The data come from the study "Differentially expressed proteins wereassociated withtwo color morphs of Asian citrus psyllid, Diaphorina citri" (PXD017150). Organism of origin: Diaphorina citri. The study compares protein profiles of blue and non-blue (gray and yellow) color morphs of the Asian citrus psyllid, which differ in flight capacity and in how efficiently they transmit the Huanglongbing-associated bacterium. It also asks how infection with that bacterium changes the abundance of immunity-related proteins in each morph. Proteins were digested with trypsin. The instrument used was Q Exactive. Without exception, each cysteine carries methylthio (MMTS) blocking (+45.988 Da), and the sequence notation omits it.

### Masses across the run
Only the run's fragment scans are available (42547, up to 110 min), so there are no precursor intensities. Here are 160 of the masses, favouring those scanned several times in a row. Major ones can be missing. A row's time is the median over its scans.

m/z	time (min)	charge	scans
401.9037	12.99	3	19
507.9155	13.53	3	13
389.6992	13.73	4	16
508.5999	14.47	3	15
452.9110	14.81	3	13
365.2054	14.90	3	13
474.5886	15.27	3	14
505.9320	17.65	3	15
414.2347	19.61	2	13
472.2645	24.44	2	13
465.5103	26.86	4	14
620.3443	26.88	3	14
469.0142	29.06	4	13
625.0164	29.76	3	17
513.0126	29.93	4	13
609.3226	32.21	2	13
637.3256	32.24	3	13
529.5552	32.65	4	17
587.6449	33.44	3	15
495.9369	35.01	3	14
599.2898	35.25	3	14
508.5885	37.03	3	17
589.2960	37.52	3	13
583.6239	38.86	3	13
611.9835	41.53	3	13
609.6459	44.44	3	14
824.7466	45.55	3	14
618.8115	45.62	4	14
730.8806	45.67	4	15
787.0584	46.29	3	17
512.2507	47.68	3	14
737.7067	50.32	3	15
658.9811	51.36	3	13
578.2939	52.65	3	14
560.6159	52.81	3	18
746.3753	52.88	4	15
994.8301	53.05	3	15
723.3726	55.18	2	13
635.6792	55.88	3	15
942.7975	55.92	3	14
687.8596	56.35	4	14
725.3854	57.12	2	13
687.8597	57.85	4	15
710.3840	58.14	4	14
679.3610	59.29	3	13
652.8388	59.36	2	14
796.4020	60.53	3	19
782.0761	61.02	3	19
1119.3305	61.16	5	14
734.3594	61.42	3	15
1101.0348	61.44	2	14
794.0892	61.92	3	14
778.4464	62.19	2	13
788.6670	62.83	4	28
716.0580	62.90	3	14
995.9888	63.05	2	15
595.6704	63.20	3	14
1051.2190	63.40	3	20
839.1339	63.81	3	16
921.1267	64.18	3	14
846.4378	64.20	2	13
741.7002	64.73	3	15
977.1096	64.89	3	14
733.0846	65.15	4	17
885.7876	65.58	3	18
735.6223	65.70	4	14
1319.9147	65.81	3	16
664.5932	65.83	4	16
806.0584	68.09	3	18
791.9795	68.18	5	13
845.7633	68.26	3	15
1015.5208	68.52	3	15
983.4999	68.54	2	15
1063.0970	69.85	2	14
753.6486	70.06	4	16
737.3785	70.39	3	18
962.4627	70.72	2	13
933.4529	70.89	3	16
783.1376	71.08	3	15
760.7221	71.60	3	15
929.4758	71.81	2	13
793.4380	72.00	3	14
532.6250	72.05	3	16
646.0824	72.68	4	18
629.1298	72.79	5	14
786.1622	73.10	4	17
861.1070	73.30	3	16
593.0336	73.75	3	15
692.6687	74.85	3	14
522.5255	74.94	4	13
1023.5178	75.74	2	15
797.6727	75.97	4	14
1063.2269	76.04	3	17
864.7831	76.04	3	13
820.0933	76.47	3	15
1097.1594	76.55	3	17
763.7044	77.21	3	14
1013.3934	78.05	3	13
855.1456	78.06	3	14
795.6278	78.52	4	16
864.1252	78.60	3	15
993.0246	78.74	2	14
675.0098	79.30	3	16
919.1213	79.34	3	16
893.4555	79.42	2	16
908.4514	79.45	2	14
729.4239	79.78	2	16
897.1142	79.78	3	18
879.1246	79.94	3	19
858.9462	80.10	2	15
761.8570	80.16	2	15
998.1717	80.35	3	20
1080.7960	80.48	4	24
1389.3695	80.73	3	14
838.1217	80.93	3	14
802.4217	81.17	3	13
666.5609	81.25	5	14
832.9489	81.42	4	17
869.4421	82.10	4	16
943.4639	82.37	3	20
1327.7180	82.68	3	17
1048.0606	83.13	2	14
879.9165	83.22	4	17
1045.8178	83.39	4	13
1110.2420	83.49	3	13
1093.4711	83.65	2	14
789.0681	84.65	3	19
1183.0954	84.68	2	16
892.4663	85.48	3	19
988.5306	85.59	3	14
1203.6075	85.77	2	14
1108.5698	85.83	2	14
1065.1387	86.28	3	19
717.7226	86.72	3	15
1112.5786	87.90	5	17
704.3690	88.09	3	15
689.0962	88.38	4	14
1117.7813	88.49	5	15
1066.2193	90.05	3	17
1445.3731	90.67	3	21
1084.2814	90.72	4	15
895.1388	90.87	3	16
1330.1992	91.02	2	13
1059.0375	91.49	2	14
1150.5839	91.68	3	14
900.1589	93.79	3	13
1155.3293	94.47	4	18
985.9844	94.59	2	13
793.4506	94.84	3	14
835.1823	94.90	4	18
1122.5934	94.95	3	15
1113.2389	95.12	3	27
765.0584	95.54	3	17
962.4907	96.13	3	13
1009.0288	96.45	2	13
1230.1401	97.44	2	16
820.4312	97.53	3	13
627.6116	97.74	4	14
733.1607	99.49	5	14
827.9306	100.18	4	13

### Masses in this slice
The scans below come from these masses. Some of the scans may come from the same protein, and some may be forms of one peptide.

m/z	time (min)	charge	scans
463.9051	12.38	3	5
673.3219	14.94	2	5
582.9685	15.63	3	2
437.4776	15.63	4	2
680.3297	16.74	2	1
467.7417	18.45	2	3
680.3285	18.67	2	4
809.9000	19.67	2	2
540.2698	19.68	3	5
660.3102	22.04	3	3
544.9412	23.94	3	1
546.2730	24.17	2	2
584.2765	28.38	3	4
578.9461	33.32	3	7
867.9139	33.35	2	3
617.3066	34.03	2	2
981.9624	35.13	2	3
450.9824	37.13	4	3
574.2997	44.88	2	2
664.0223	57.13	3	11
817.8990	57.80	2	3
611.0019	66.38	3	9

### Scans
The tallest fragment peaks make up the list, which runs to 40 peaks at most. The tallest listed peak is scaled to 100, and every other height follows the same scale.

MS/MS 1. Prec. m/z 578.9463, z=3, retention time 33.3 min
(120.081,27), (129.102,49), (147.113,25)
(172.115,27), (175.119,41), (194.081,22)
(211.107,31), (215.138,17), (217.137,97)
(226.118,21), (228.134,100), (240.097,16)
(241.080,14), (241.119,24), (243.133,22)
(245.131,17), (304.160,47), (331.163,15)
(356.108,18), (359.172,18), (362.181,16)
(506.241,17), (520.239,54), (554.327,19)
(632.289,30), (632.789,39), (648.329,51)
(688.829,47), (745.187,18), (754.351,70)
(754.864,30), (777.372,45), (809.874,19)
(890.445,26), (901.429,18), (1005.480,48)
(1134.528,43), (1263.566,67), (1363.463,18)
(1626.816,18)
Match: VQMIEEDLEKSEER
Probability: 0.99
From: Tropomyosin-1 isoform X1 (LOC103507752, A0A1S4EA30)
Peak identities:
m/z 228.134: b2
m/z 217.137: int(MI-CO)
m/z 754.351: y12 2+
m/z 1263.566: y10
m/z 520.239: y4
m/z 648.329: y5
m/z 1005.480: y8
m/z 304.160: y2
m/z 688.829: y11 2+
m/z 777.372: y6
m/z 1134.528: y9
m/z 175.119: y1
m/z 632.789: y10 2+ iso1
m/z 211.107: b2-NH3
m/z 632.289: y10 2+
m/z 890.445: y7
m/z 243.133: int(IE)
m/z 809.874: y13-NH3 2+
m/z 359.172: b3
m/z 245.131: int(MI)
m/z 215.138: int(IE-CO)

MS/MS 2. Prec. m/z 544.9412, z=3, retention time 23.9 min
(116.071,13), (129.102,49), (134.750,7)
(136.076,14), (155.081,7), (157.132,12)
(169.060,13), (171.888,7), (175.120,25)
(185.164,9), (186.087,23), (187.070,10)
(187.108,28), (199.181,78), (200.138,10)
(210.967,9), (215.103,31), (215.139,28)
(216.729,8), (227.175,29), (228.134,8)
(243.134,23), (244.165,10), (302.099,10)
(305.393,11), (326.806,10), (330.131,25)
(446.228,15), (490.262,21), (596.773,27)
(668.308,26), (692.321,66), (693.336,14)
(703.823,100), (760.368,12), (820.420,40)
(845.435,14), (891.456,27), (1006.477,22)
Match: LLAE[Methyl]DADAKSDEVSR
Probability: 0.85
Alternative assignments: something unlisted - 0.15
From: Tropomyosin-1 isoform X1 (LOC103507752, A0A1S4EA30)
Peak identities:
m/z 703.823: y13 2+
m/z 199.181: a2
m/z 692.321: y6
m/z 820.420: y7
m/z 215.103: int(AE[Methyl])
m/z 227.175: b2
m/z 187.108: int(VS)
m/z 596.773: y11 2+
m/z 891.456: y8
m/z 668.308: y12 2+
m/z 330.131: int(AE[Methyl]D)
m/z 175.120: y1
m/z 1006.477: y9
m/z 490.262: y4
m/z 446.228: y8 2+
m/z 760.368: y14 2+
m/z 302.099: int(DAD)
m/z 200.138: int(AK)
m/z 187.070: int(DA)

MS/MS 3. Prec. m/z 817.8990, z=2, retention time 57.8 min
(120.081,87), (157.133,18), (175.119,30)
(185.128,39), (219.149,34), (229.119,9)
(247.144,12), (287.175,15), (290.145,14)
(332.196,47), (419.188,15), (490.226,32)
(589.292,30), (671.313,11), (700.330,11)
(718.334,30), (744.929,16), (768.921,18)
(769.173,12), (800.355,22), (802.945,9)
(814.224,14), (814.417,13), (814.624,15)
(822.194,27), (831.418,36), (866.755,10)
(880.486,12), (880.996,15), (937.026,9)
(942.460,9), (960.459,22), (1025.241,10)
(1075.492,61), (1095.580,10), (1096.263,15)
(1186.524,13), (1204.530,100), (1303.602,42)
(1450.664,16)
Match: LAFVEDELEVAEDR
Probability: 0.99
From: Tropomyosin-1 isoform X1 (LOC103507752, A0A1S4EA30)
Peak identities:
m/z 1204.530: y10
m/z 120.081: immonium F
m/z 1075.492: y9
m/z 332.196: b3
m/z 1303.602: y11
m/z 185.128: b2
m/z 831.418: y7
m/z 219.149: int(FV-CO)
m/z 490.226: y4
m/z 589.292: y5
m/z 175.119: y1
m/z 718.334: y6
m/z 960.459: y8
m/z 157.133: a2
m/z 1450.664: y12
m/z 419.188: y3
m/z 290.145: y2
m/z 1186.524: y10-H2O
m/z 247.144: int(FV)
m/z 700.330: y6-H2O
m/z 229.119: int(VE)

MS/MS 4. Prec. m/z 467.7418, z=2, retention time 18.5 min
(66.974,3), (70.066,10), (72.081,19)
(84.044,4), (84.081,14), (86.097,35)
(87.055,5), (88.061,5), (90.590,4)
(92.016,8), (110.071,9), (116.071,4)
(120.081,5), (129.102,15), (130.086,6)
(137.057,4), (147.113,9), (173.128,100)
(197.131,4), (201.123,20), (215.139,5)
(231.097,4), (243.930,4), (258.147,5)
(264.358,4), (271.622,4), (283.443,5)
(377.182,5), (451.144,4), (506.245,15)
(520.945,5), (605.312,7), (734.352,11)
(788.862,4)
Match: SLEVSE[Methyl]EK
Probability: 0.80
Alternative assignments: SLEVSEE[Methyl]K - 0.10
From: Tropomyosin-1 isoform X1 (LOC103507752, A0A1S4EA30)
Peak identities under the best match:
m/z 173.128: a2
m/z 86.097: immonium L/I
m/z 201.123: b2
m/z 72.081: immonium V
m/z 129.102: y1-H2O
m/z 506.245: y4
m/z 84.081: immonium K-NH3
m/z 734.352: y6
m/z 147.113: y1
m/z 605.312: y5
m/z 130.086: y1-NH3
m/z 258.147: y2-H2O
m/z 231.097: int(SE[Methyl])
m/z 84.044: immonium E-H2O

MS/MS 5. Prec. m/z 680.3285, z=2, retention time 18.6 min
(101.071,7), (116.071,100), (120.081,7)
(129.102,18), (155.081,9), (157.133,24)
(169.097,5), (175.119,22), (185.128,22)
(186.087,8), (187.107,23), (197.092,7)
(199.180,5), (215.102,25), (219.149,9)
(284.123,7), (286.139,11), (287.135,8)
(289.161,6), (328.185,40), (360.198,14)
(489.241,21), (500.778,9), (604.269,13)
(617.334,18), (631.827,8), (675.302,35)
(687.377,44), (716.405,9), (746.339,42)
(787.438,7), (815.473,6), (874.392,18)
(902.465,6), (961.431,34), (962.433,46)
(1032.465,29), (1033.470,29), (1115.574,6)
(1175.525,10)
Match: LAE[Methyl]ASQAADEANR
Probability: 0.90
From: Tropomyosin-1 isoform X1 (LOC103507752, A0A1S4EA30)
Peak identities:
m/z 746.339: y7
m/z 328.185: b3
m/z 675.302: y6
m/z 961.431: y9
m/z 1033.470: y10 iso1
m/z 1032.465: y10
m/z 215.102: int(AE[Methyl])
m/z 157.133: a2
m/z 187.107: int(AE[Methyl]-CO)
m/z 185.128: b2
m/z 175.119: y1
m/z 489.241: y4
m/z 874.392: y8
m/z 360.198: y3
m/z 604.269: y5
m/z 286.139: int(AE[Methyl]A)
m/z 1175.525: y11
m/z 186.087: int(AN)
m/z 287.135: int(ASQ)
m/z 101.071: immonium Q
m/z 197.092: int(AE[Methyl]-H2O)
m/z 289.161: y2

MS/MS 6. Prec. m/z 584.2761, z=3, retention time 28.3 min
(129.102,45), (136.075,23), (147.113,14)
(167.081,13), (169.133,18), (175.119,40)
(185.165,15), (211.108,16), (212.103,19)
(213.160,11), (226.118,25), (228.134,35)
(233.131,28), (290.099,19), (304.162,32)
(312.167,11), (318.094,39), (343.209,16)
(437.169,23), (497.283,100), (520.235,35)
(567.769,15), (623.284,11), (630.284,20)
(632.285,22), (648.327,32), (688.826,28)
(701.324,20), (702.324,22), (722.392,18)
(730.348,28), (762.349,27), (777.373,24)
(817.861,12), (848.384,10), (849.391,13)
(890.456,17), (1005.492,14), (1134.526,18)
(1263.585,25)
Relative to scan 1, the neutral mass is about 15.99 Da heavier. Shared peaks include scan 1's y4, y5, y6, y7, y8, y9, y10 2+ and y11 2+. Moved by the same mass, divided by the ion's charge: scan 1's y12 2+ to 762.349.
Match: VQM[Oxidation]IEEDLEKSEER
Probability: 0.99
From: Tropomyosin-1 isoform X1 (LOC103507752, A0A1S4EA30)
Peak identities:
m/z 175.119: y1
m/z 520.235: y4
m/z 228.134: b2
m/z 648.327: y5
m/z 304.162: y2
m/z 730.348: y12-CH4SO 2+
m/z 688.826: y11 2+
m/z 762.349: y12 2+
m/z 777.373: y6
m/z 632.285: y10 2+
m/z 1134.526: y9
m/z 890.456: y7
m/z 211.108: b2-NH3
m/z 567.769: y9 2+
m/z 1005.492: y8
m/z 817.861: y13-NH3 2+
m/z 623.284: y10-H2O 2+

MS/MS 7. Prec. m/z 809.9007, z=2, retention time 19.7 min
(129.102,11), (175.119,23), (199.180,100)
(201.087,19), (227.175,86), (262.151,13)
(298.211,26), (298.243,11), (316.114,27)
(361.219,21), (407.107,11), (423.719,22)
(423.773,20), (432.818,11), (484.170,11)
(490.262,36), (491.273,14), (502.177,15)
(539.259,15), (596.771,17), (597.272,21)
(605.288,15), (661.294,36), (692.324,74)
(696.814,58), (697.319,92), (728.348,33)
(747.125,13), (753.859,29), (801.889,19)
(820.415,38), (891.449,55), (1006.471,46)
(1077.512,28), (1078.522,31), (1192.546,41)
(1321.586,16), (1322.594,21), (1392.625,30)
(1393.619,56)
Against scan 2, the neutral mass is about 14.01 Da lighter. Shared peaks include that scan's b2, y1, y4, y6, y7, y8, y9 and y11 2+. Moved by the same mass, divided by the ion's charge: scan 2's y12 2+ to 661.294, y13 2+ to 696.814.
Match: LLAEDADAKSDEVSR
Probability: 0.99
From: Tropomyosin-1 isoform X1 (LOC103507752, A0A1S4EA30)
Peak identities:
m/z 199.180: a2
m/z 697.319: y13 2+ iso1
m/z 227.175: b2
m/z 692.324: y6
m/z 696.814: y13 2+
m/z 891.449: y8
m/z 1006.471: y9
m/z 1192.546: y11
m/z 820.415: y7
m/z 661.294: y12 2+
m/z 490.262: y4
m/z 728.348: b7
m/z 1078.522: y10 iso1
m/z 1392.625: y13
m/z 1077.512: y10
m/z 316.114: int(AED)
m/z 298.211: b3
m/z 175.119: y1
m/z 361.219: y3
m/z 597.272: y11 2+ iso1
m/z 1322.594: y12 iso1
m/z 201.087: int(AE)
m/z 596.771: y11 2+
m/z 1321.586: y12
m/z 539.259: y10 2+
m/z 605.288: y5
m/z 262.151: y2

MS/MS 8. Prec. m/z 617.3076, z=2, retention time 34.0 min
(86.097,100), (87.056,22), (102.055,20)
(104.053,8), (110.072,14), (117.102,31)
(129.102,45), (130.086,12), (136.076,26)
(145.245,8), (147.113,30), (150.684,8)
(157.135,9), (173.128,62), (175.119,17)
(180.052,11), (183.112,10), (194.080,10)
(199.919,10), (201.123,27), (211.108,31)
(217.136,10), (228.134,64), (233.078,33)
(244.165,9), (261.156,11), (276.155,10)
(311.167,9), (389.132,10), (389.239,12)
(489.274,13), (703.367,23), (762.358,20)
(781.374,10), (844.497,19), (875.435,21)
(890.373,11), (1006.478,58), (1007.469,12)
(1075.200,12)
Compared with scan 1, this peptide measures about 501.22 Da lighter. Shared peaks include that scan's b2. Moved by the same mass: scan 1's y5 to 147.113 (y1 here), y6 to 276.155 (y2 here), y7 to 389.239 (y3 here), y10 to 762.358 (y6 here).
Match: VQMIEEDLEK
Probability: 0.99
From: Tropomyosin-1 isoform X1 (LOC103507752, A0A1S4EA30)
Peak identities:
m/z 86.097: immonium L/I
m/z 228.134: b2
m/z 1006.478: y8
m/z 129.102: y1-H2O
m/z 211.108: b2-NH3
m/z 147.113: y1
m/z 875.435: y7
m/z 102.055: immonium E
m/z 762.358: y6
m/z 130.086: y1-NH3
m/z 389.239: y3
m/z 276.155: y2
m/z 104.053: immonium M

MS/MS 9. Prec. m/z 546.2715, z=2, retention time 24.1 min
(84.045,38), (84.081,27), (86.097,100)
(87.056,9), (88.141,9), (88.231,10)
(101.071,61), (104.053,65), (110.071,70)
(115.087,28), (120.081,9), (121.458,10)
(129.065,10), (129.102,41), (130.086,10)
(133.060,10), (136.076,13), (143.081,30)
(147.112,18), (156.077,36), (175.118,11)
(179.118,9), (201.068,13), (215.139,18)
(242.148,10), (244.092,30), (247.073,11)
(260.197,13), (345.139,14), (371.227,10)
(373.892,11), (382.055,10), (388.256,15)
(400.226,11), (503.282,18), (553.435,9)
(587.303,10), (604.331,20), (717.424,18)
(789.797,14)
Match: MDQLTN[Deamidated]QLK
Probability: 0.98
From: Tropomyosin-1 isoform X1 (LOC103507752, A0A1S4EA30)
Peak identities:
m/z 86.097: immonium L/I
m/z 104.053: immonium M
m/z 101.071: immonium Q
m/z 129.102: y1-H2O
m/z 84.045: immonium Q-NH3
m/z 84.081: immonium K-NH3
m/z 604.331: y5
m/z 147.112: y1
m/z 503.282: y4
m/z 388.256: y3
m/z 345.139: int(TN[Deamidated]Q)
m/z 260.197: y2
m/z 247.073: b2
m/z 130.086: y1-NH3
m/z 587.303: y5-NH3
m/z 371.227: y3-NH3

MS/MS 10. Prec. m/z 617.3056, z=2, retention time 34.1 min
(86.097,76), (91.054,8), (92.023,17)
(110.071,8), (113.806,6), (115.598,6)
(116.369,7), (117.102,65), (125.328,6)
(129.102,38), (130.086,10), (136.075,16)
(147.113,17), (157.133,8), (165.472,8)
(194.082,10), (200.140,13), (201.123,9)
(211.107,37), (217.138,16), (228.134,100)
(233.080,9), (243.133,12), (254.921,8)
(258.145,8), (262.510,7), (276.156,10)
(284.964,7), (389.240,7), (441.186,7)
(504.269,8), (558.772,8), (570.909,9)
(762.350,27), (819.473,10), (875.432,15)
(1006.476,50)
The same precursor as scan 8 and at about the same time. Shared peaks include scan 8's b2, y1, y2, y3, y6, y7 and y8.
Match: VQMIEEDLEK
Probability: 0.99
From: Tropomyosin-1 isoform X1 (LOC103507752, A0A1S4EA30)
Peak identities:
m/z 228.134: b2
m/z 86.097: immonium L/I
m/z 1006.476: y8
m/z 129.102: y1-H2O
m/z 211.107: b2-NH3
m/z 762.350: y6
m/z 147.113: y1
m/z 875.432: y7
m/z 200.140: a2
m/z 243.133: int(IE)
m/z 276.156: y2
m/z 130.086: y1-NH3
m/z 258.145: y2-H2O
m/z 504.269: y4
m/z 558.772: y9-H2O 2+
m/z 389.240: y3

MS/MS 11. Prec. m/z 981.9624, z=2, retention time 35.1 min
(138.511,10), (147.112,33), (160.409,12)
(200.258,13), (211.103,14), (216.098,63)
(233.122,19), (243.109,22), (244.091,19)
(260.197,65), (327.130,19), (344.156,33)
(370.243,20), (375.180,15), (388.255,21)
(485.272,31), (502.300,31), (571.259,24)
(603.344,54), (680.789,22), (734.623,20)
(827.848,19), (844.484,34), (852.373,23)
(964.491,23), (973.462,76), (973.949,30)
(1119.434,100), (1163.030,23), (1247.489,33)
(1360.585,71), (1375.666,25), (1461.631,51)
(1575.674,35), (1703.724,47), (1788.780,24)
Relative to scan 9, the neutral mass is about 871.38 Da heavier. Recurring here: scan 9's y1, y2 and y3.
Match: SQQDEERMDQLTNQLK
Probability: 0.99
From: Tropomyosin-1 isoform X1 (LOC103507752, A0A1S4EA30)
Peak identities:
m/z 1119.434: b9
m/z 973.462: parent-NH3 2+
m/z 1360.585: b11
m/z 260.197: y2
m/z 216.098: b2
m/z 603.344: y5
m/z 1461.631: b12
m/z 1703.724: b14
m/z 1575.674: b13
m/z 844.484: y7
m/z 344.156: b3
m/z 147.112: y1
m/z 1247.489: b10
m/z 502.300: y4
m/z 485.272: y4-NH3
m/z 852.373: b14 2+
m/z 243.109: int(NQ)
m/z 680.789: b11 2+
m/z 388.255: y3
m/z 370.243: y3-H2O
m/z 244.091: int(QD)
m/z 327.130: b3-NH3

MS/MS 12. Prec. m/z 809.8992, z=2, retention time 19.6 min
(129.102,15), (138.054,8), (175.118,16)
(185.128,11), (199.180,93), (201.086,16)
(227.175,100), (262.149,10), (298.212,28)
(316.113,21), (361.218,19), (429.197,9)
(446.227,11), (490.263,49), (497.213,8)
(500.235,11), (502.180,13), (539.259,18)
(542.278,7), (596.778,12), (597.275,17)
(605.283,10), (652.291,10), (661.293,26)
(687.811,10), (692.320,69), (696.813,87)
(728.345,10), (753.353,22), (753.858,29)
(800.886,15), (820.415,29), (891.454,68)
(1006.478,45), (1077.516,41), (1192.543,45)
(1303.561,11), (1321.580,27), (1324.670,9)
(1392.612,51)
Same precursor as scan 7 and at about the same time. Recurring here: that scan's y10, y10 2+, y11, y11 2+, y12, y12 2+, y13 and y13 2+.
Match: LLAEDADAKSDEVSR
Probability: 0.99
From: Tropomyosin-1 isoform X1 (LOC103507752, A0A1S4EA30)
Peak identities:
m/z 227.175: b2
m/z 199.180: a2
m/z 696.813: y13 2+
m/z 692.320: y6
m/z 891.454: y8
m/z 1392.612: y13
m/z 490.263: y4
m/z 1006.478: y9
m/z 1192.543: y11
m/z 1077.516: y10
m/z 820.415: y7
m/z 753.858: y14 2+ iso1
m/z 298.212: b3
m/z 1321.580: y12
m/z 661.293: y12 2+
m/z 753.353: y14 2+
m/z 316.113: int(AED)
m/z 361.218: y3
m/z 539.259: y10 2+
m/z 597.275: y11 2+ iso1
m/z 201.086: int(AE)
m/z 175.118: y1
m/z 800.886: parent-H2O 2+
m/z 596.778: y11 2+
m/z 185.128: int(LA)
m/z 446.227: y8 2+
m/z 1303.561: y12-H2O
m/z 262.149: y2
m/z 728.345: b7
m/z 687.811: y13-H2O 2+
m/z 652.291: y12-H2O 2+
m/z 605.283: y5
m/z 429.197: int(LAED)
m/z 542.278: b5

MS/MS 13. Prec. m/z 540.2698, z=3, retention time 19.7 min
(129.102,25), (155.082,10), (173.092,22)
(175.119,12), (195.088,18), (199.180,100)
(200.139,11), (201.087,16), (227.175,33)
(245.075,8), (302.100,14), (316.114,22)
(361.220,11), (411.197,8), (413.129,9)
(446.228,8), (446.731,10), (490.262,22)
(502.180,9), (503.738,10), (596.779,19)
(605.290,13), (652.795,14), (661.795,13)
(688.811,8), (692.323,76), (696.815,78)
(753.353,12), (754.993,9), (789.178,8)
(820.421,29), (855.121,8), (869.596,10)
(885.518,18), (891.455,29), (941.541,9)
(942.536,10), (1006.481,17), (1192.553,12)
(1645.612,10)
The same neutral mass as scan 7, in a different charge state and at about the same time. Recurring here: that scan's y5, y6, y7, y8, y9, y11, y11 2+ and y13 2+.
Match: LLAEDADAKSDEVSR
Probability: 0.99
From: Tropomyosin-1 isoform X1 (LOC103507752, A0A1S4EA30)
Peak identities:
m/z 199.180: a2
m/z 696.815: y13 2+
m/z 692.323: y6
m/z 227.175: b2
m/z 891.455: y8
m/z 820.421: y7
m/z 173.092: int(AE-CO)
m/z 490.262: y4
m/z 316.114: int(AED)
m/z 596.779: y11 2+
m/z 1006.481: y9
m/z 201.087: int(AE)
m/z 302.100: int(DAD)
m/z 605.290: y5
m/z 175.119: y1
m/z 753.353: y14 2+
m/z 1192.553: y11
m/z 200.139: int(AK)
m/z 361.220: y3
m/z 503.738: y9 2+
m/z 245.075: int(ED)
m/z 446.228: y8 2+

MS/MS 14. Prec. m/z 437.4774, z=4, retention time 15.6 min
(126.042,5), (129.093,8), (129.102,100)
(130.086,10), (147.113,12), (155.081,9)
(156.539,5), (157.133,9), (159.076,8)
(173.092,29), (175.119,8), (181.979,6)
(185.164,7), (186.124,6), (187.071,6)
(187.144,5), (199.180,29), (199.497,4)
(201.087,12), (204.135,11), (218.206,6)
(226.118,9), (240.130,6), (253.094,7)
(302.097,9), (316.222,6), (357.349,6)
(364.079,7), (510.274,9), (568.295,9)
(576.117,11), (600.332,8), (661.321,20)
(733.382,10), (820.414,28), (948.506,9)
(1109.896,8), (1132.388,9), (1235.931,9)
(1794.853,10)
Against scan 13, this peptide measures about 128.09 Da heavier. Shifted by that mass, divided by the ion's charge: that scan's y5 to 733.382 (y6 here), y6 to 820.414 (y7 here), y7 to 948.506 (y8 here), y8 2+ to 510.274 (y9 2+ here).
Match: LLAEDADAKSDEVSRK
Probability: 0.90
From: Tropomyosin-1 isoform X1 (LOC103507752, A0A1S4EA30)
Peak identities:
m/z 129.102: y1-H2O
m/z 199.180: a2
m/z 820.414: y7
m/z 147.113: y1
m/z 130.086: y1-NH3
m/z 733.382: y6
m/z 302.097: int(DAD)
m/z 948.506: y8
m/z 510.274: y9 2+

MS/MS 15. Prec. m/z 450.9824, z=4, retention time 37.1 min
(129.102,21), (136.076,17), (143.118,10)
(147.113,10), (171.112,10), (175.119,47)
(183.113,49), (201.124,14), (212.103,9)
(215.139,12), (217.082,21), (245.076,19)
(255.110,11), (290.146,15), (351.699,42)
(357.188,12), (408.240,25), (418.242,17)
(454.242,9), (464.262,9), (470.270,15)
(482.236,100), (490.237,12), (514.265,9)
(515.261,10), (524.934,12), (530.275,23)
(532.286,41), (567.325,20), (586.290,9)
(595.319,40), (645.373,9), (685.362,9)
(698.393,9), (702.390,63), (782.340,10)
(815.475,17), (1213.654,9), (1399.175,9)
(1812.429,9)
Match: EVDRLEDELGLNKDR
Probability: 0.99
From: Tropomyosin-1 isoform X1 (LOC103507752, A0A1S4EA30)
Peak identities:
m/z 482.236: b4-H2O
m/z 702.390: y6
m/z 175.119: y1
m/z 351.699: y6 2+
m/z 532.286: y4
m/z 595.319: b5-H2O
m/z 408.240: y7 2+
m/z 530.275: y9 2+
m/z 217.082: int(ED-CO)
m/z 245.076: int(ED)
m/z 418.242: y3
m/z 815.475: y7
m/z 290.146: y2
m/z 201.124: a2
m/z 524.934: y13 3+
m/z 171.112: int(LG)
m/z 515.261: y4-NH3
m/z 143.118: int(LG-CO)
m/z 586.290: y10-NH3 2+
m/z 645.373: y5
m/z 685.362: y6-NH3
m/z 514.265: int(DRLE)

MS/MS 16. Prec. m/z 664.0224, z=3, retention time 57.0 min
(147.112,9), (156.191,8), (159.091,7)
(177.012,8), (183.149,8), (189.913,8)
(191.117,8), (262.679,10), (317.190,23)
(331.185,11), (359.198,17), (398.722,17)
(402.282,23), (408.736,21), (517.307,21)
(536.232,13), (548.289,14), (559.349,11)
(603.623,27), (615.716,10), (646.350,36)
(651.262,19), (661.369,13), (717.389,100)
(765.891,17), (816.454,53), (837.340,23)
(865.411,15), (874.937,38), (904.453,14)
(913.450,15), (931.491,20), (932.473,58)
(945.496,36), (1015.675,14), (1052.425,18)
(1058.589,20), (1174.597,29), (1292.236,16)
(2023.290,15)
Match: KLAFVEDELEVAEDRVK
Probability: 0.99
From: Tropomyosin-1 isoform X1 (LOC103507752, A0A1S4EA30)
Peak identities:
m/z 717.389: y6
m/z 932.473: b8
m/z 816.454: y7
m/z 874.937: y15 2+
m/z 945.496: y8
m/z 646.350: y5
m/z 1174.597: b10
m/z 402.282: y3
m/z 517.307: y4
m/z 408.736: y7 2+
m/z 931.491: y16 2+
m/z 1058.589: y9
m/z 765.891: y13 2+
m/z 359.198: y6 2+
m/z 147.112: y1

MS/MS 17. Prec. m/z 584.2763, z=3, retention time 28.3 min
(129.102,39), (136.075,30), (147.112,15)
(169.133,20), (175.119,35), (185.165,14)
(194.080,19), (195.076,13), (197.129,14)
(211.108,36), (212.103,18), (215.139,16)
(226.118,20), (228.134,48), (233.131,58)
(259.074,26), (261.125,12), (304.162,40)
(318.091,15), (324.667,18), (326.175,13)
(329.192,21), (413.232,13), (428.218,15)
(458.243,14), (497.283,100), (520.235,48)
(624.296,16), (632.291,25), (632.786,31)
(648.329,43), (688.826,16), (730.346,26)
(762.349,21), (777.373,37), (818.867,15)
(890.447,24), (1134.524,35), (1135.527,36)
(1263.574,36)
Same precursor as scan 6 and at about the same time. Shared peaks include scan 6's y4, y5, y6, y7, y9, y10 2+, y11 2+ and y12 2+.
Match: VQM[Oxidation]IEEDLEKSEER
Probability: 0.99
From: Tropomyosin-1 isoform X1 (LOC103507752, A0A1S4EA30)
Peak identities:
m/z 233.131: int(M[Oxidation]I-CO)
m/z 228.134: b2
m/z 520.235: y4
m/z 648.329: y5
m/z 304.162: y2
m/z 777.373: y6
m/z 1135.527: y9 iso1
m/z 1263.574: y10
m/z 211.108: b2-NH3
m/z 1134.524: y9
m/z 175.119: y1
m/z 730.346: y12-CH4SO 2+
m/z 632.291: y10 2+
m/z 890.447: y7
m/z 762.349: y12 2+
m/z 324.667: y5 2+
m/z 688.826: y11 2+
m/z 261.125: int(M[Oxidation]I)

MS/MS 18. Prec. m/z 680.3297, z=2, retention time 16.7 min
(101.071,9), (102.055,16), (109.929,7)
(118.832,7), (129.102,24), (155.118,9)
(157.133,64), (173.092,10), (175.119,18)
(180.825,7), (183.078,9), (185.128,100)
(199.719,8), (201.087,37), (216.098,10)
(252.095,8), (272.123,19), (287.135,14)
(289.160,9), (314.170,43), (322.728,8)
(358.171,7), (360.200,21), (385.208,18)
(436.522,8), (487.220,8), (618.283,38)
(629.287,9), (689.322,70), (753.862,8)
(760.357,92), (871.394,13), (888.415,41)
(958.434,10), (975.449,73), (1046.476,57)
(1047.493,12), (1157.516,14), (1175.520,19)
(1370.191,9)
Match: no confident match

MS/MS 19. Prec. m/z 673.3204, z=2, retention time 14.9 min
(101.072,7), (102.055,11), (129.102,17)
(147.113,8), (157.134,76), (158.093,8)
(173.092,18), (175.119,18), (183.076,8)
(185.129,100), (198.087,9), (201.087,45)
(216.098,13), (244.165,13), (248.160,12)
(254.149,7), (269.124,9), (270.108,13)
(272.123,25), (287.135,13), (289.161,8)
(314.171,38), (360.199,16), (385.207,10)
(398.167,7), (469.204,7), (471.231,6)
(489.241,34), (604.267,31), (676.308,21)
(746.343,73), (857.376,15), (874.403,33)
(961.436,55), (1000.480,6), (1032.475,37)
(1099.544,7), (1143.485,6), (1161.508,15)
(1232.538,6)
Against scan 5, this peptide measures about 14.02 Da lighter. The peaks in common include scan 5's y2, y3, y4, y5, y7, y8, y9 and y10. Shifted by that mass: that scan's b3 to 314.171, y11 to 1161.508.
Match: LAEASQAADEANR
Probability: 0.99
From: Tropomyosin-1 isoform X1 (LOC103507752, A0A1S4EA30)
Peak identities:
m/z 185.129: b2
m/z 157.134: a2
m/z 746.343: y7
m/z 961.436: y9
m/z 201.087: int(AE)
m/z 314.171: b3
m/z 1032.475: y10
m/z 489.241: y4
m/z 874.403: y8
m/z 604.267: y5
m/z 272.123: int(AEA)
m/z 173.092: int(AE-CO)
m/z 175.119: y1
m/z 360.199: y3
m/z 857.376: y8-NH3
m/z 1161.508: y11
m/z 216.098: int(SQ)
m/z 287.135: int(ASQ)
m/z 102.055: immonium E
m/z 385.207: b4
m/z 198.087: int(SQ-H2O)
m/z 269.124: int(ASQ-H2O)
m/z 158.093: y1-NH3
m/z 183.076: int(AE-H2O)
m/z 289.161: y2
m/z 101.072: immonium Q
m/z 471.231: y4-H2O
m/z 1232.538: y12

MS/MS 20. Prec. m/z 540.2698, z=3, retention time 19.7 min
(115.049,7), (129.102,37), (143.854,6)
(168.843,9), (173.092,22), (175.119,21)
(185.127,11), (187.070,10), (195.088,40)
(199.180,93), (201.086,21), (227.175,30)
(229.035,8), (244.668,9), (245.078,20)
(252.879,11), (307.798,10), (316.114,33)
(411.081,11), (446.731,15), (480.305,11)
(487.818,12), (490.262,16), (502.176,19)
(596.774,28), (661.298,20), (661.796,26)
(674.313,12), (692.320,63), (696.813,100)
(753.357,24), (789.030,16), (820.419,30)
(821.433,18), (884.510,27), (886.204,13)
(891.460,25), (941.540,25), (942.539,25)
Same precursor as scan 13 and at about the same time. Recurring here: that scan's y1, y4, y6, y7, y8, y11 2+, y13 2+ and y14 2+.
Match: LLAEDADAKSDEVSR
Probability: 0.99
From: Tropomyosin-1 isoform X1 (LOC103507752, A0A1S4EA30)
Peak identities:
m/z 696.813: y13 2+
m/z 199.180: a2
m/z 692.320: y6
m/z 316.114: int(AED)
m/z 227.175: b2
m/z 820.419: y7
m/z 596.774: y11 2+
m/z 661.796: y12 2+ iso1
m/z 891.460: y8
m/z 753.357: y14 2+
m/z 173.092: int(AE-CO)
m/z 175.119: y1
m/z 201.086: int(AE)
m/z 245.078: int(ED)
m/z 661.298: y12 2+
m/z 490.262: y4
m/z 674.313: y6-H2O
m/z 185.127: int(LA)
m/z 187.070: int(DA)

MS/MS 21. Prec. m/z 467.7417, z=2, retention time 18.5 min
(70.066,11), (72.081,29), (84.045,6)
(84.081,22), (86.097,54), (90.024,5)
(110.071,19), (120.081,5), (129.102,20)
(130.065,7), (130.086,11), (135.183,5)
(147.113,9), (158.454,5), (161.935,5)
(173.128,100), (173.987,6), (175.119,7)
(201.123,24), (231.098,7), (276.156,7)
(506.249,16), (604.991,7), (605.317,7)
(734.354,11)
Match: SLEVSE[Methyl]EK
Probability: 0.85
Alternative assignments: something unlisted - 0.15
From: Tropomyosin-1 isoform X1 (LOC103507752, A0A1S4EA30)
Peak identities:
m/z 173.128: a2
m/z 86.097: immonium L/I
m/z 72.081: immonium V
m/z 201.123: b2
m/z 84.081: immonium K-NH3
m/z 129.102: y1-H2O
m/z 506.249: y4
m/z 734.354: y6
m/z 130.086: y1-NH3
m/z 147.113: y1
m/z 605.317: y5
m/z 276.156: y2
m/z 231.098: int(SE[Methyl])
m/z 84.045: immonium E-H2O

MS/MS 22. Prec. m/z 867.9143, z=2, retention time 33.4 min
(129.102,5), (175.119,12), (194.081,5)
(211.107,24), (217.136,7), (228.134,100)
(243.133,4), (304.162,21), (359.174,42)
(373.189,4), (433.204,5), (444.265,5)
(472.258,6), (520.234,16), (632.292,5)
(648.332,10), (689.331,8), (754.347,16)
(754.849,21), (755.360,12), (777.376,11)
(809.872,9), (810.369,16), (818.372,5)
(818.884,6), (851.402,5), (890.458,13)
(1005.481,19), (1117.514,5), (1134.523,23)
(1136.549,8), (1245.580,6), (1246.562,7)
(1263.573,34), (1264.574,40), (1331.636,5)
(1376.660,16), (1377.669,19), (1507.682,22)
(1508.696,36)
The same neutral mass as scan 1, in a different charge state and at about the same time. The peaks in common include that scan's y5, y6, y7, y8, y9, y10, y10 2+ and y12 2+.
Match: VQMIEEDLEKSEER
Probability: 0.99
From: Tropomyosin-1 isoform X1 (LOC103507752, A0A1S4EA30)
Peak identities:
m/z 228.134: b2
m/z 359.174: b3
m/z 1264.574: y10 iso1
m/z 1508.696: y12 iso1
m/z 1263.573: y10
m/z 211.107: b2-NH3
m/z 1134.523: y9
m/z 1507.682: y12
m/z 304.162: y2
m/z 754.849: y12 2+ iso1
m/z 1377.669: y11 iso1
m/z 1005.481: y8
m/z 810.369: y13-NH3 2+ iso1
m/z 754.347: y12 2+
m/z 520.234: y4
m/z 1376.660: y11
m/z 890.458: y7
m/z 175.119: y1
m/z 777.376: y6
m/z 648.332: y5
m/z 809.872: y13-NH3 2+
m/z 1246.562: y10-NH3
m/z 472.258: b4
m/z 1245.580: y10-H2O
m/z 433.204: y3
m/z 818.372: y13 2+
m/z 632.292: y10 2+
m/z 1117.514: y9-NH3
m/z 444.265: a4
m/z 373.189: int(QMI)
m/z 243.133: int(IE)

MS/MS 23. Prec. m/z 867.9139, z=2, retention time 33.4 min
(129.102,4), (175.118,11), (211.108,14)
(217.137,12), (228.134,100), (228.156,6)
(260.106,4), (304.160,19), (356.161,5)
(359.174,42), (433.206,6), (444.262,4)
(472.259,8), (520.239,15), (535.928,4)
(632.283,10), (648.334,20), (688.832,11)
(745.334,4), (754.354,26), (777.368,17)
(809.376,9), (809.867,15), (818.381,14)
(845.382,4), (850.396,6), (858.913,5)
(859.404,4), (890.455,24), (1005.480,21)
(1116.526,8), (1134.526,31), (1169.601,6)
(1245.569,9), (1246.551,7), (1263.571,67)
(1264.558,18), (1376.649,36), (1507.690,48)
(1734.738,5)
Same precursor as scan 22 and at about the same time. Shared peaks include that scan's y8, y9, y10, y10 2+, y11, y12, y12 2+ and y13 2+.
Match: VQMIEEDLEKSEER
Probability: 0.99
From: Tropomyosin-1 isoform X1 (LOC103507752, A0A1S4EA30)
Peak identities:
m/z 228.134: b2
m/z 1263.571: y10
m/z 1507.690: y12
m/z 359.174: b3
m/z 1376.649: y11
m/z 1134.526: y9
m/z 754.354: y12 2+
m/z 890.455: y7
m/z 1005.480: y8
m/z 648.334: y5
m/z 304.160: y2
m/z 777.368: y6
m/z 520.239: y4
m/z 809.867: y13-NH3 2+
m/z 818.381: y13 2+
m/z 211.108: b2-NH3
m/z 175.118: y1
m/z 688.832: y11 2+
m/z 632.283: y10 2+
m/z 809.376: y13-H2O 2+
m/z 1245.569: y10-H2O
m/z 1116.526: y9-H2O
m/z 472.259: b4
m/z 1246.551: y10-NH3
m/z 433.206: y3
m/z 858.913: parent-H2O 2+
m/z 745.334: y12-H2O 2+
m/z 444.262: a4
m/z 260.106: int(QM)
m/z 859.404: parent-NH3 2+
m/z 845.382: b7

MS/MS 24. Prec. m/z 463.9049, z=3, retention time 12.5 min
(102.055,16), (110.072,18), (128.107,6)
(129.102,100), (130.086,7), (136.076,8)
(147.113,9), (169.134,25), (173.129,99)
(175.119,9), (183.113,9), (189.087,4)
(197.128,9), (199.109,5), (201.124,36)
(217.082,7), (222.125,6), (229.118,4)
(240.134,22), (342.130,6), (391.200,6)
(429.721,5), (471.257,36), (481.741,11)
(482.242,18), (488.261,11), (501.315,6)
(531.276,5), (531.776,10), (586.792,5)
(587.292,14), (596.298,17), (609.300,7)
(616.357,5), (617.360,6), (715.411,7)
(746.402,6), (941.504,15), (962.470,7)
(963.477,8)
Match: SLEVSEEKANQR
Probability: 0.90
From: Tropomyosin-1 isoform X1 (LOC103507752, A0A1S4EA30)
Peak identities:
m/z 173.129: a2
m/z 201.124: b2
m/z 102.055: immonium E
m/z 488.261: y4
m/z 175.119: y1
m/z 183.113: b2-H2O
m/z 616.357: y5
m/z 586.792: y10-NH3 2+

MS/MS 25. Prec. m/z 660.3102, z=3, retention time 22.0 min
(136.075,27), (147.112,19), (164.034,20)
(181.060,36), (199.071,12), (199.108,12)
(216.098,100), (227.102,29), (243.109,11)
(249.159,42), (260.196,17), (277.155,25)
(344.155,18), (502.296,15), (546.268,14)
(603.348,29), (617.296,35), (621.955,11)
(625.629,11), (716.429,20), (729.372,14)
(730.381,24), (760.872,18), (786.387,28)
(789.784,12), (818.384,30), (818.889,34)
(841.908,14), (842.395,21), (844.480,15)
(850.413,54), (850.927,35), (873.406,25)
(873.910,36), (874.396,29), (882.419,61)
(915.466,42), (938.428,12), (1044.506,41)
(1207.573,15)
Relative to scan 11, this peptide measures about 16.00 Da heavier. Recurring here: that scan's b2, b3, y1, y2, y4, y5 and y7.
Match: SQQDEERM[Oxidation]DQLTNQLK
Probability: 0.99
From: Tropomyosin-1 isoform X1 (LOC103507752, A0A1S4EA30)
Peak identities:
m/z 216.098: b2
m/z 882.419: y14 2+
m/z 850.413: y14-CH4SO 2+
m/z 873.910: y14-H2O 2+ iso1
m/z 818.889: y13 2+ iso1
m/z 818.384: y13 2+
m/z 603.348: y5
m/z 786.387: y13-CH4SO 2+
m/z 873.406: y14-H2O 2+
m/z 716.429: y6
m/z 147.112: y1
m/z 760.872: y12 2+
m/z 344.155: b3
m/z 260.196: y2
m/z 502.296: y4
m/z 844.480: y7
m/z 199.071: b2-NH3
Likely also present: IYEGQLANQER [z=2] - b2 277.155, y5 617.296, y6 730.381, y8 915.466, y9 1044.506, y10 1207.573

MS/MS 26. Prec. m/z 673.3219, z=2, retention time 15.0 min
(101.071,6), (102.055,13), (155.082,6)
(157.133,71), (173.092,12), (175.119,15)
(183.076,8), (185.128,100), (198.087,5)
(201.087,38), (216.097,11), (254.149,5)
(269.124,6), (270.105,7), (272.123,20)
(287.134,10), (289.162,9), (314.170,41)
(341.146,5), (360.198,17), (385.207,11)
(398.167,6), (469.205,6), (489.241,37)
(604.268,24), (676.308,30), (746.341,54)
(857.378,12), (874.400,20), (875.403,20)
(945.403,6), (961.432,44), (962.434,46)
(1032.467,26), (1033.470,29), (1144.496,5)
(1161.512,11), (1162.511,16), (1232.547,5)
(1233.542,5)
Same precursor as scan 19 and at about the same time. The peaks in common include that scan's y4, y5, y7, y8, y9, y10, y11 and y12.
Match: LAEASQAADEANR
Probability: 0.99
From: Tropomyosin-1 isoform X1 (LOC103507752, A0A1S4EA30)
Peak identities:
m/z 185.128: b2
m/z 157.133: a2
m/z 746.341: y7
m/z 962.434: y9 iso1
m/z 961.432: y9
m/z 314.170: b3
m/z 201.087: int(AE)
m/z 489.241: y4
m/z 1033.470: y10 iso1
m/z 1032.467: y10
m/z 604.268: y5
m/z 875.403: y8 iso1
m/z 874.400: y8
m/z 272.123: int(AEA)
m/z 360.198: y3
m/z 175.119: y1
m/z 102.055: immonium E
m/z 173.092: int(AE-CO)
m/z 857.378: y8-NH3
m/z 216.097: int(SQ)
m/z 1161.512: y11
m/z 385.207: b4
m/z 287.134: int(ASQ)
m/z 289.162: y2
m/z 183.076: int(AE-H2O)
m/z 101.071: immonium Q
m/z 269.124: int(ASQ-H2O)
m/z 1233.542: y12 iso1
m/z 1232.547: y12
m/z 198.087: int(SQ-H2O)

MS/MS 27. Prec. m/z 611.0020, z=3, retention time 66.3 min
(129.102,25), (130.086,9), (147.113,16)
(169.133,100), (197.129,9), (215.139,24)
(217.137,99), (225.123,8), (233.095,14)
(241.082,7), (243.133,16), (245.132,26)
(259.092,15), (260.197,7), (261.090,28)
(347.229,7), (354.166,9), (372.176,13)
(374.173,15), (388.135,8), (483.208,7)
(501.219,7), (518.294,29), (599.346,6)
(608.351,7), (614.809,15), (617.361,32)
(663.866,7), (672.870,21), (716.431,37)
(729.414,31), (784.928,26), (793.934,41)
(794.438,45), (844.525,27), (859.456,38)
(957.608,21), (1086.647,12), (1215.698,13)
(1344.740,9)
Match: IMELEEELKVVGNSLK
Probability: 0.99
From: Tropomyosin-1 isoform X1 (LOC103507752, A0A1S4EA30)
Peak identities:
m/z 217.137: a2
m/z 794.438: y14 2+ iso1
m/z 793.934: y14 2+
m/z 859.456: y15 2+
m/z 716.431: y7
m/z 617.361: y6
m/z 729.414: y13 2+
m/z 518.294: y5
m/z 261.090: int(ME)
m/z 844.525: y8
m/z 245.132: b2
m/z 784.928: y14-H2O 2+
m/z 129.102: y1-H2O
m/z 215.139: int(EL-CO)
m/z 672.870: y12 2+
m/z 957.608: y9
m/z 147.113: y1
m/z 243.133: int(EL)
m/z 374.173: b3
m/z 259.092: int(EE)
m/z 233.095: int(ME-CO)
m/z 372.176: int(ELE)
m/z 1215.698: y11
m/z 1086.647: y10
m/z 1344.740: y12
m/z 130.086: y1-NH3
m/z 354.166: int(ELE-H2O)
m/z 225.123: int(EL-H2O)
m/z 388.135: int(EEE)
m/z 347.229: y3
m/z 260.197: y2
m/z 501.219: int(ELEE)
m/z 608.351: y11 2+
m/z 241.082: int(EE-H2O)
m/z 663.866: y12-H2O 2+
m/z 599.346: y6-H2O

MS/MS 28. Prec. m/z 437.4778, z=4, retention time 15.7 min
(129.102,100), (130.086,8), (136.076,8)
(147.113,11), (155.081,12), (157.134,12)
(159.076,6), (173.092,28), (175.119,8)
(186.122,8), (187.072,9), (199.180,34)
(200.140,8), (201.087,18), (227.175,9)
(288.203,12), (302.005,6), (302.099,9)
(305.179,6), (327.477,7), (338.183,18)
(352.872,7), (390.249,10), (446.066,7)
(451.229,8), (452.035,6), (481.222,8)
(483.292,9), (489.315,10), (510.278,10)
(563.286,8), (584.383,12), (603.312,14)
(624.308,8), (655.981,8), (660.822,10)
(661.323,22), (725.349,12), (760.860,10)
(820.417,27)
Same precursor as scan 14 and at about the same time. The peaks in common include that scan's y1, y7 and y9 2+.
Match: LLAEDADAKSDEVSRK
Probability: 0.99
From: Tropomyosin-1 isoform X1 (LOC103507752, A0A1S4EA30)
Peak identities:
m/z 129.102: y1-H2O
m/z 199.180: a2
m/z 820.417: y7
m/z 603.312: y11 2+
m/z 725.349: y13 2+
m/z 147.113: y1
m/z 660.822: y12 2+
m/z 390.249: y3
m/z 489.315: y4
m/z 510.278: y9 2+
m/z 760.860: y14 2+
m/z 302.099: int(DAD)
m/z 227.175: b2
m/z 130.086: y1-NH3

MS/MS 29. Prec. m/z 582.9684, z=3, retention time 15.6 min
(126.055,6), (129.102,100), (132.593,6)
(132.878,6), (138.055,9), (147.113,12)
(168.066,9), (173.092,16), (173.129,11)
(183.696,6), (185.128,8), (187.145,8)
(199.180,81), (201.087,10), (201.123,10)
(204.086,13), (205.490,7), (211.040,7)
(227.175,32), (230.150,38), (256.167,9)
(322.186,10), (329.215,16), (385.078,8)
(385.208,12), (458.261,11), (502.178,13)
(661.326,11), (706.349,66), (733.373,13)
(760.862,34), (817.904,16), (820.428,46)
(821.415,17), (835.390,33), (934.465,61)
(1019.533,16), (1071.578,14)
Same neutral mass as scan 28, at another charge and at about the same time. The peaks in common include scan 28's b2, y1, y7 and y14 2+.
Match: LLAEDADAKSDEVSRK
Probability: 0.90
From: Tropomyosin-1 isoform X1 (LOC103507752, A0A1S4EA30)
Peak identities:
m/z 129.102: y1-H2O
m/z 199.180: a2
m/z 820.428: y7
m/z 760.862: y14 2+
m/z 227.175: b2
m/z 1019.533: y9
m/z 733.373: y6
m/z 147.113: y1
Likely also present: TKVEPASEFR [z=2] - b2 230.150, y2 322.186, b4 458.261, y6 706.349, y7 835.390, y8 934.465

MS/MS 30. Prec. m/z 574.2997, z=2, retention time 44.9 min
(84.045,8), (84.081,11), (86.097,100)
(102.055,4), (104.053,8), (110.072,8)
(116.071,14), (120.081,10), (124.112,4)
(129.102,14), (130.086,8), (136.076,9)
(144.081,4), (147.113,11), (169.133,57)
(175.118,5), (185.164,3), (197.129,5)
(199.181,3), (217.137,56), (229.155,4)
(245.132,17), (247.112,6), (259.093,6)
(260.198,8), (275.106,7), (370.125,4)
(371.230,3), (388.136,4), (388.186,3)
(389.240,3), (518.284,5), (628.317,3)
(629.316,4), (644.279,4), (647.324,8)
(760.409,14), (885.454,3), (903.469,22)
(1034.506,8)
Compared with scan 27, the neutral mass is about 683.40 Da lighter. Shared peaks include scan 27's b2, y1 and y2.
Match: IME[Methyl]LEEELK
Probability: 0.90
From: Tropomyosin-1 isoform X1 (LOC103507752, A0A1S4EA30)
Peak identities:
m/z 86.097: immonium L/I
m/z 217.137: a2
m/z 903.469: y7
m/z 245.132: b2
m/z 129.102: y1-H2O
m/z 760.409: y6
m/z 84.081: immonium K-NH3
m/z 147.113: y1
m/z 260.198: y2
m/z 104.053: immonium M
m/z 1034.506: y8
m/z 647.324: y5
m/z 84.045: immonium E-H2O
m/z 130.086: y1-NH3
m/z 275.106: int(ME[Methyl])
m/z 259.093: int(EE)
m/z 247.112: int(ME[Methyl]-CO)
m/z 518.284: y4
m/z 629.316: y5-H2O
m/z 370.125: int(EEE-H2O)
m/z 102.055: immonium E
m/z 388.136: int(EEE)
m/z 388.186: b3
m/z 371.230: y3-H2O
m/z 885.454: y7-H2O
m/z 389.240: y3

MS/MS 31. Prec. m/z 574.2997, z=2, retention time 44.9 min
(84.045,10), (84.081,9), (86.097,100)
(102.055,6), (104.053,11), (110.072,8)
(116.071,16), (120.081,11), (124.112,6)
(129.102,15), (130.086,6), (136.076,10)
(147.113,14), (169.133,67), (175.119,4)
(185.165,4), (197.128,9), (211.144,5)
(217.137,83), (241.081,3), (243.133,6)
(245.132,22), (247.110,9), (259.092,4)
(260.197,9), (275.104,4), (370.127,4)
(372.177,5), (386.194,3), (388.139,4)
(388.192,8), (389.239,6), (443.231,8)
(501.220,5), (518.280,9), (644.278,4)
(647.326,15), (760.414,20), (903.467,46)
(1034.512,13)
The same precursor as scan 30 and at about the same time. Recurring here: that scan's y1, y2, y3, y4, y5, y6, y7 and y8.
Match: IME[Methyl]LEEELK
Probability: 0.90
From: Tropomyosin-1 isoform X1 (LOC103507752, A0A1S4EA30)
Peak identities:
m/z 86.097: immonium L/I
m/z 217.137: a2
m/z 903.467: y7
m/z 245.132: b2
m/z 760.414: y6
m/z 129.102: y1-H2O
m/z 647.326: y5
m/z 147.113: y1
m/z 1034.512: y8
m/z 104.053: immonium M
m/z 84.045: immonium E-H2O
m/z 518.280: y4
m/z 247.110: int(ME[Methyl]-CO)
m/z 260.197: y2
m/z 84.081: immonium K-NH3
m/z 443.231: y7-H2O 2+
m/z 388.192: b3
m/z 102.055: immonium E
m/z 389.239: y3
m/z 243.133: int(LE)
m/z 130.086: y1-NH3
m/z 372.177: int(LEE)
m/z 501.220: int(LEEE)
m/z 275.104: int(ME[Methyl])
m/z 259.092: int(EE)
m/z 241.081: int(EE-H2O)
m/z 386.194: int(E[Methyl]LE)

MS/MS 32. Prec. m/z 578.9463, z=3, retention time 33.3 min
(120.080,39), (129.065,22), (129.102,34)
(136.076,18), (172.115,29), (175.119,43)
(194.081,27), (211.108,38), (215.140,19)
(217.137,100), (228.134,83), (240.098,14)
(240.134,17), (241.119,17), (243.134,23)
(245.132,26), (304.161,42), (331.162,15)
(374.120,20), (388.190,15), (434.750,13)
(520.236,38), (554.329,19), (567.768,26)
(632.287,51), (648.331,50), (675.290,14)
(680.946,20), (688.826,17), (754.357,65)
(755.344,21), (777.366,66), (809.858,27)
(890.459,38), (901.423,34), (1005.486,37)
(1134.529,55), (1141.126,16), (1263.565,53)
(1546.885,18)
The same precursor as scan 1 and at about the same time. Recurring here: scan 1's y6, y7, y8, y9, y10, y10 2+, y11 2+ and y12 2+.
Match: VQMIEEDLEKSEER
Probability: 0.99
From: Tropomyosin-1 isoform X1 (LOC103507752, A0A1S4EA30)
Peak identities:
m/z 217.137: int(MI-CO)
m/z 228.134: b2
m/z 777.366: y6
m/z 754.357: y12 2+
m/z 1134.529: y9
m/z 1263.565: y10
m/z 632.287: y10 2+
m/z 648.331: y5
m/z 175.119: y1
m/z 304.161: y2
m/z 890.459: y7
m/z 211.108: b2-NH3
m/z 520.236: y4
m/z 1005.486: y8
m/z 809.858: y13-NH3 2+
m/z 567.768: y9 2+
m/z 245.132: int(MI)
m/z 243.134: int(IE)
m/z 374.120: int(EED)
m/z 215.140: int(IE-CO)
m/z 688.826: y11 2+

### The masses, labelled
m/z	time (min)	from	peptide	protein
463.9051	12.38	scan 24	SLEVSEEKANQR	Tropomyosin-1 isoform X1 (A0A1S4EA30)
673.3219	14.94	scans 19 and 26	LAEASQAADEANR	Tropomyosin-1 isoform X1 (A0A1S4EA30)
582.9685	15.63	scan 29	LLAEDADAKSDEVSRK	Tropomyosin-1 isoform X1 (A0A1S4EA30)
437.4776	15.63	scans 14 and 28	LLAEDADAKSDEVSRK	Tropomyosin-1 isoform X1 (A0A1S4EA30)
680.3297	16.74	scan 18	unassigned	-
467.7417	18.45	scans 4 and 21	SLEVSE[Methyl]EK	Tropomyosin-1 isoform X1 (A0A1S4EA30)
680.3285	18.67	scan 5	LAE[Methyl]ASQAADEANR	Tropomyosin-1 isoform X1 (A0A1S4EA30)
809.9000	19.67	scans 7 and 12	LLAEDADAKSDEVSR	Tropomyosin-1 isoform X1 (A0A1S4EA30)
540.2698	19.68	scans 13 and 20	LLAEDADAKSDEVSR	Tropomyosin-1 isoform X1 (A0A1S4EA30)
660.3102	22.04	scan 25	SQQDEERM[Oxidation]DQLTNQLK	Tropomyosin-1 isoform X1 (A0A1S4EA30)
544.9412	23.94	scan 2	LLAE[Methyl]DADAKSDEVSR	Tropomyosin-1 isoform X1 (A0A1S4EA30)
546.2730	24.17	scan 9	MDQLTN[Deamidated]QLK	Tropomyosin-1 isoform X1 (A0A1S4EA30)
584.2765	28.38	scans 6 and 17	VQM[Oxidation]IEEDLEKSEER	Tropomyosin-1 isoform X1 (A0A1S4EA30)
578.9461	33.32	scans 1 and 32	VQMIEEDLEKSEER	Tropomyosin-1 isoform X1 (A0A1S4EA30)
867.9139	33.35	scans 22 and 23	VQMIEEDLEKSEER	Tropomyosin-1 isoform X1 (A0A1S4EA30)
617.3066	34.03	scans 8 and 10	VQMIEEDLEK	Tropomyosin-1 isoform X1 (A0A1S4EA30)
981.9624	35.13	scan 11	SQQDEERMDQLTNQLK	Tropomyosin-1 isoform X1 (A0A1S4EA30)
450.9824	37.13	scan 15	EVDRLEDELGLNKDR	Tropomyosin-1 isoform X1 (A0A1S4EA30)
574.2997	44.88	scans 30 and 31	IME[Methyl]LEEELK	Tropomyosin-1 isoform X1 (A0A1S4EA30)
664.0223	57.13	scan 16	KLAFVEDELEVAEDRVK	Tropomyosin-1 isoform X1 (A0A1S4EA30)
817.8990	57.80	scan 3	LAFVEDELEVAEDR	Tropomyosin-1 isoform X1 (A0A1S4EA30)
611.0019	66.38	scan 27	IMELEEELKVVGNSLK	Tropomyosin-1 isoform X1 (A0A1S4EA30)

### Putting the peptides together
- Scans 1, 2, 3, 4, 5, 6, 7, 8, 9, 10, 11, 12, 13, 14, 15, 16, 17, 19, 20, 21, 22, 23, 24, 25, 26, 27, 28, 29, 30, 31 and 32: 14 peptides of Tropomyosin-1 isoform X1 (LOC103507752, A0A1S4EA30). These scans cover residues 92-105, 113-125, 134-149, 153-184, 190-217 and 252-266 of its 284 residues.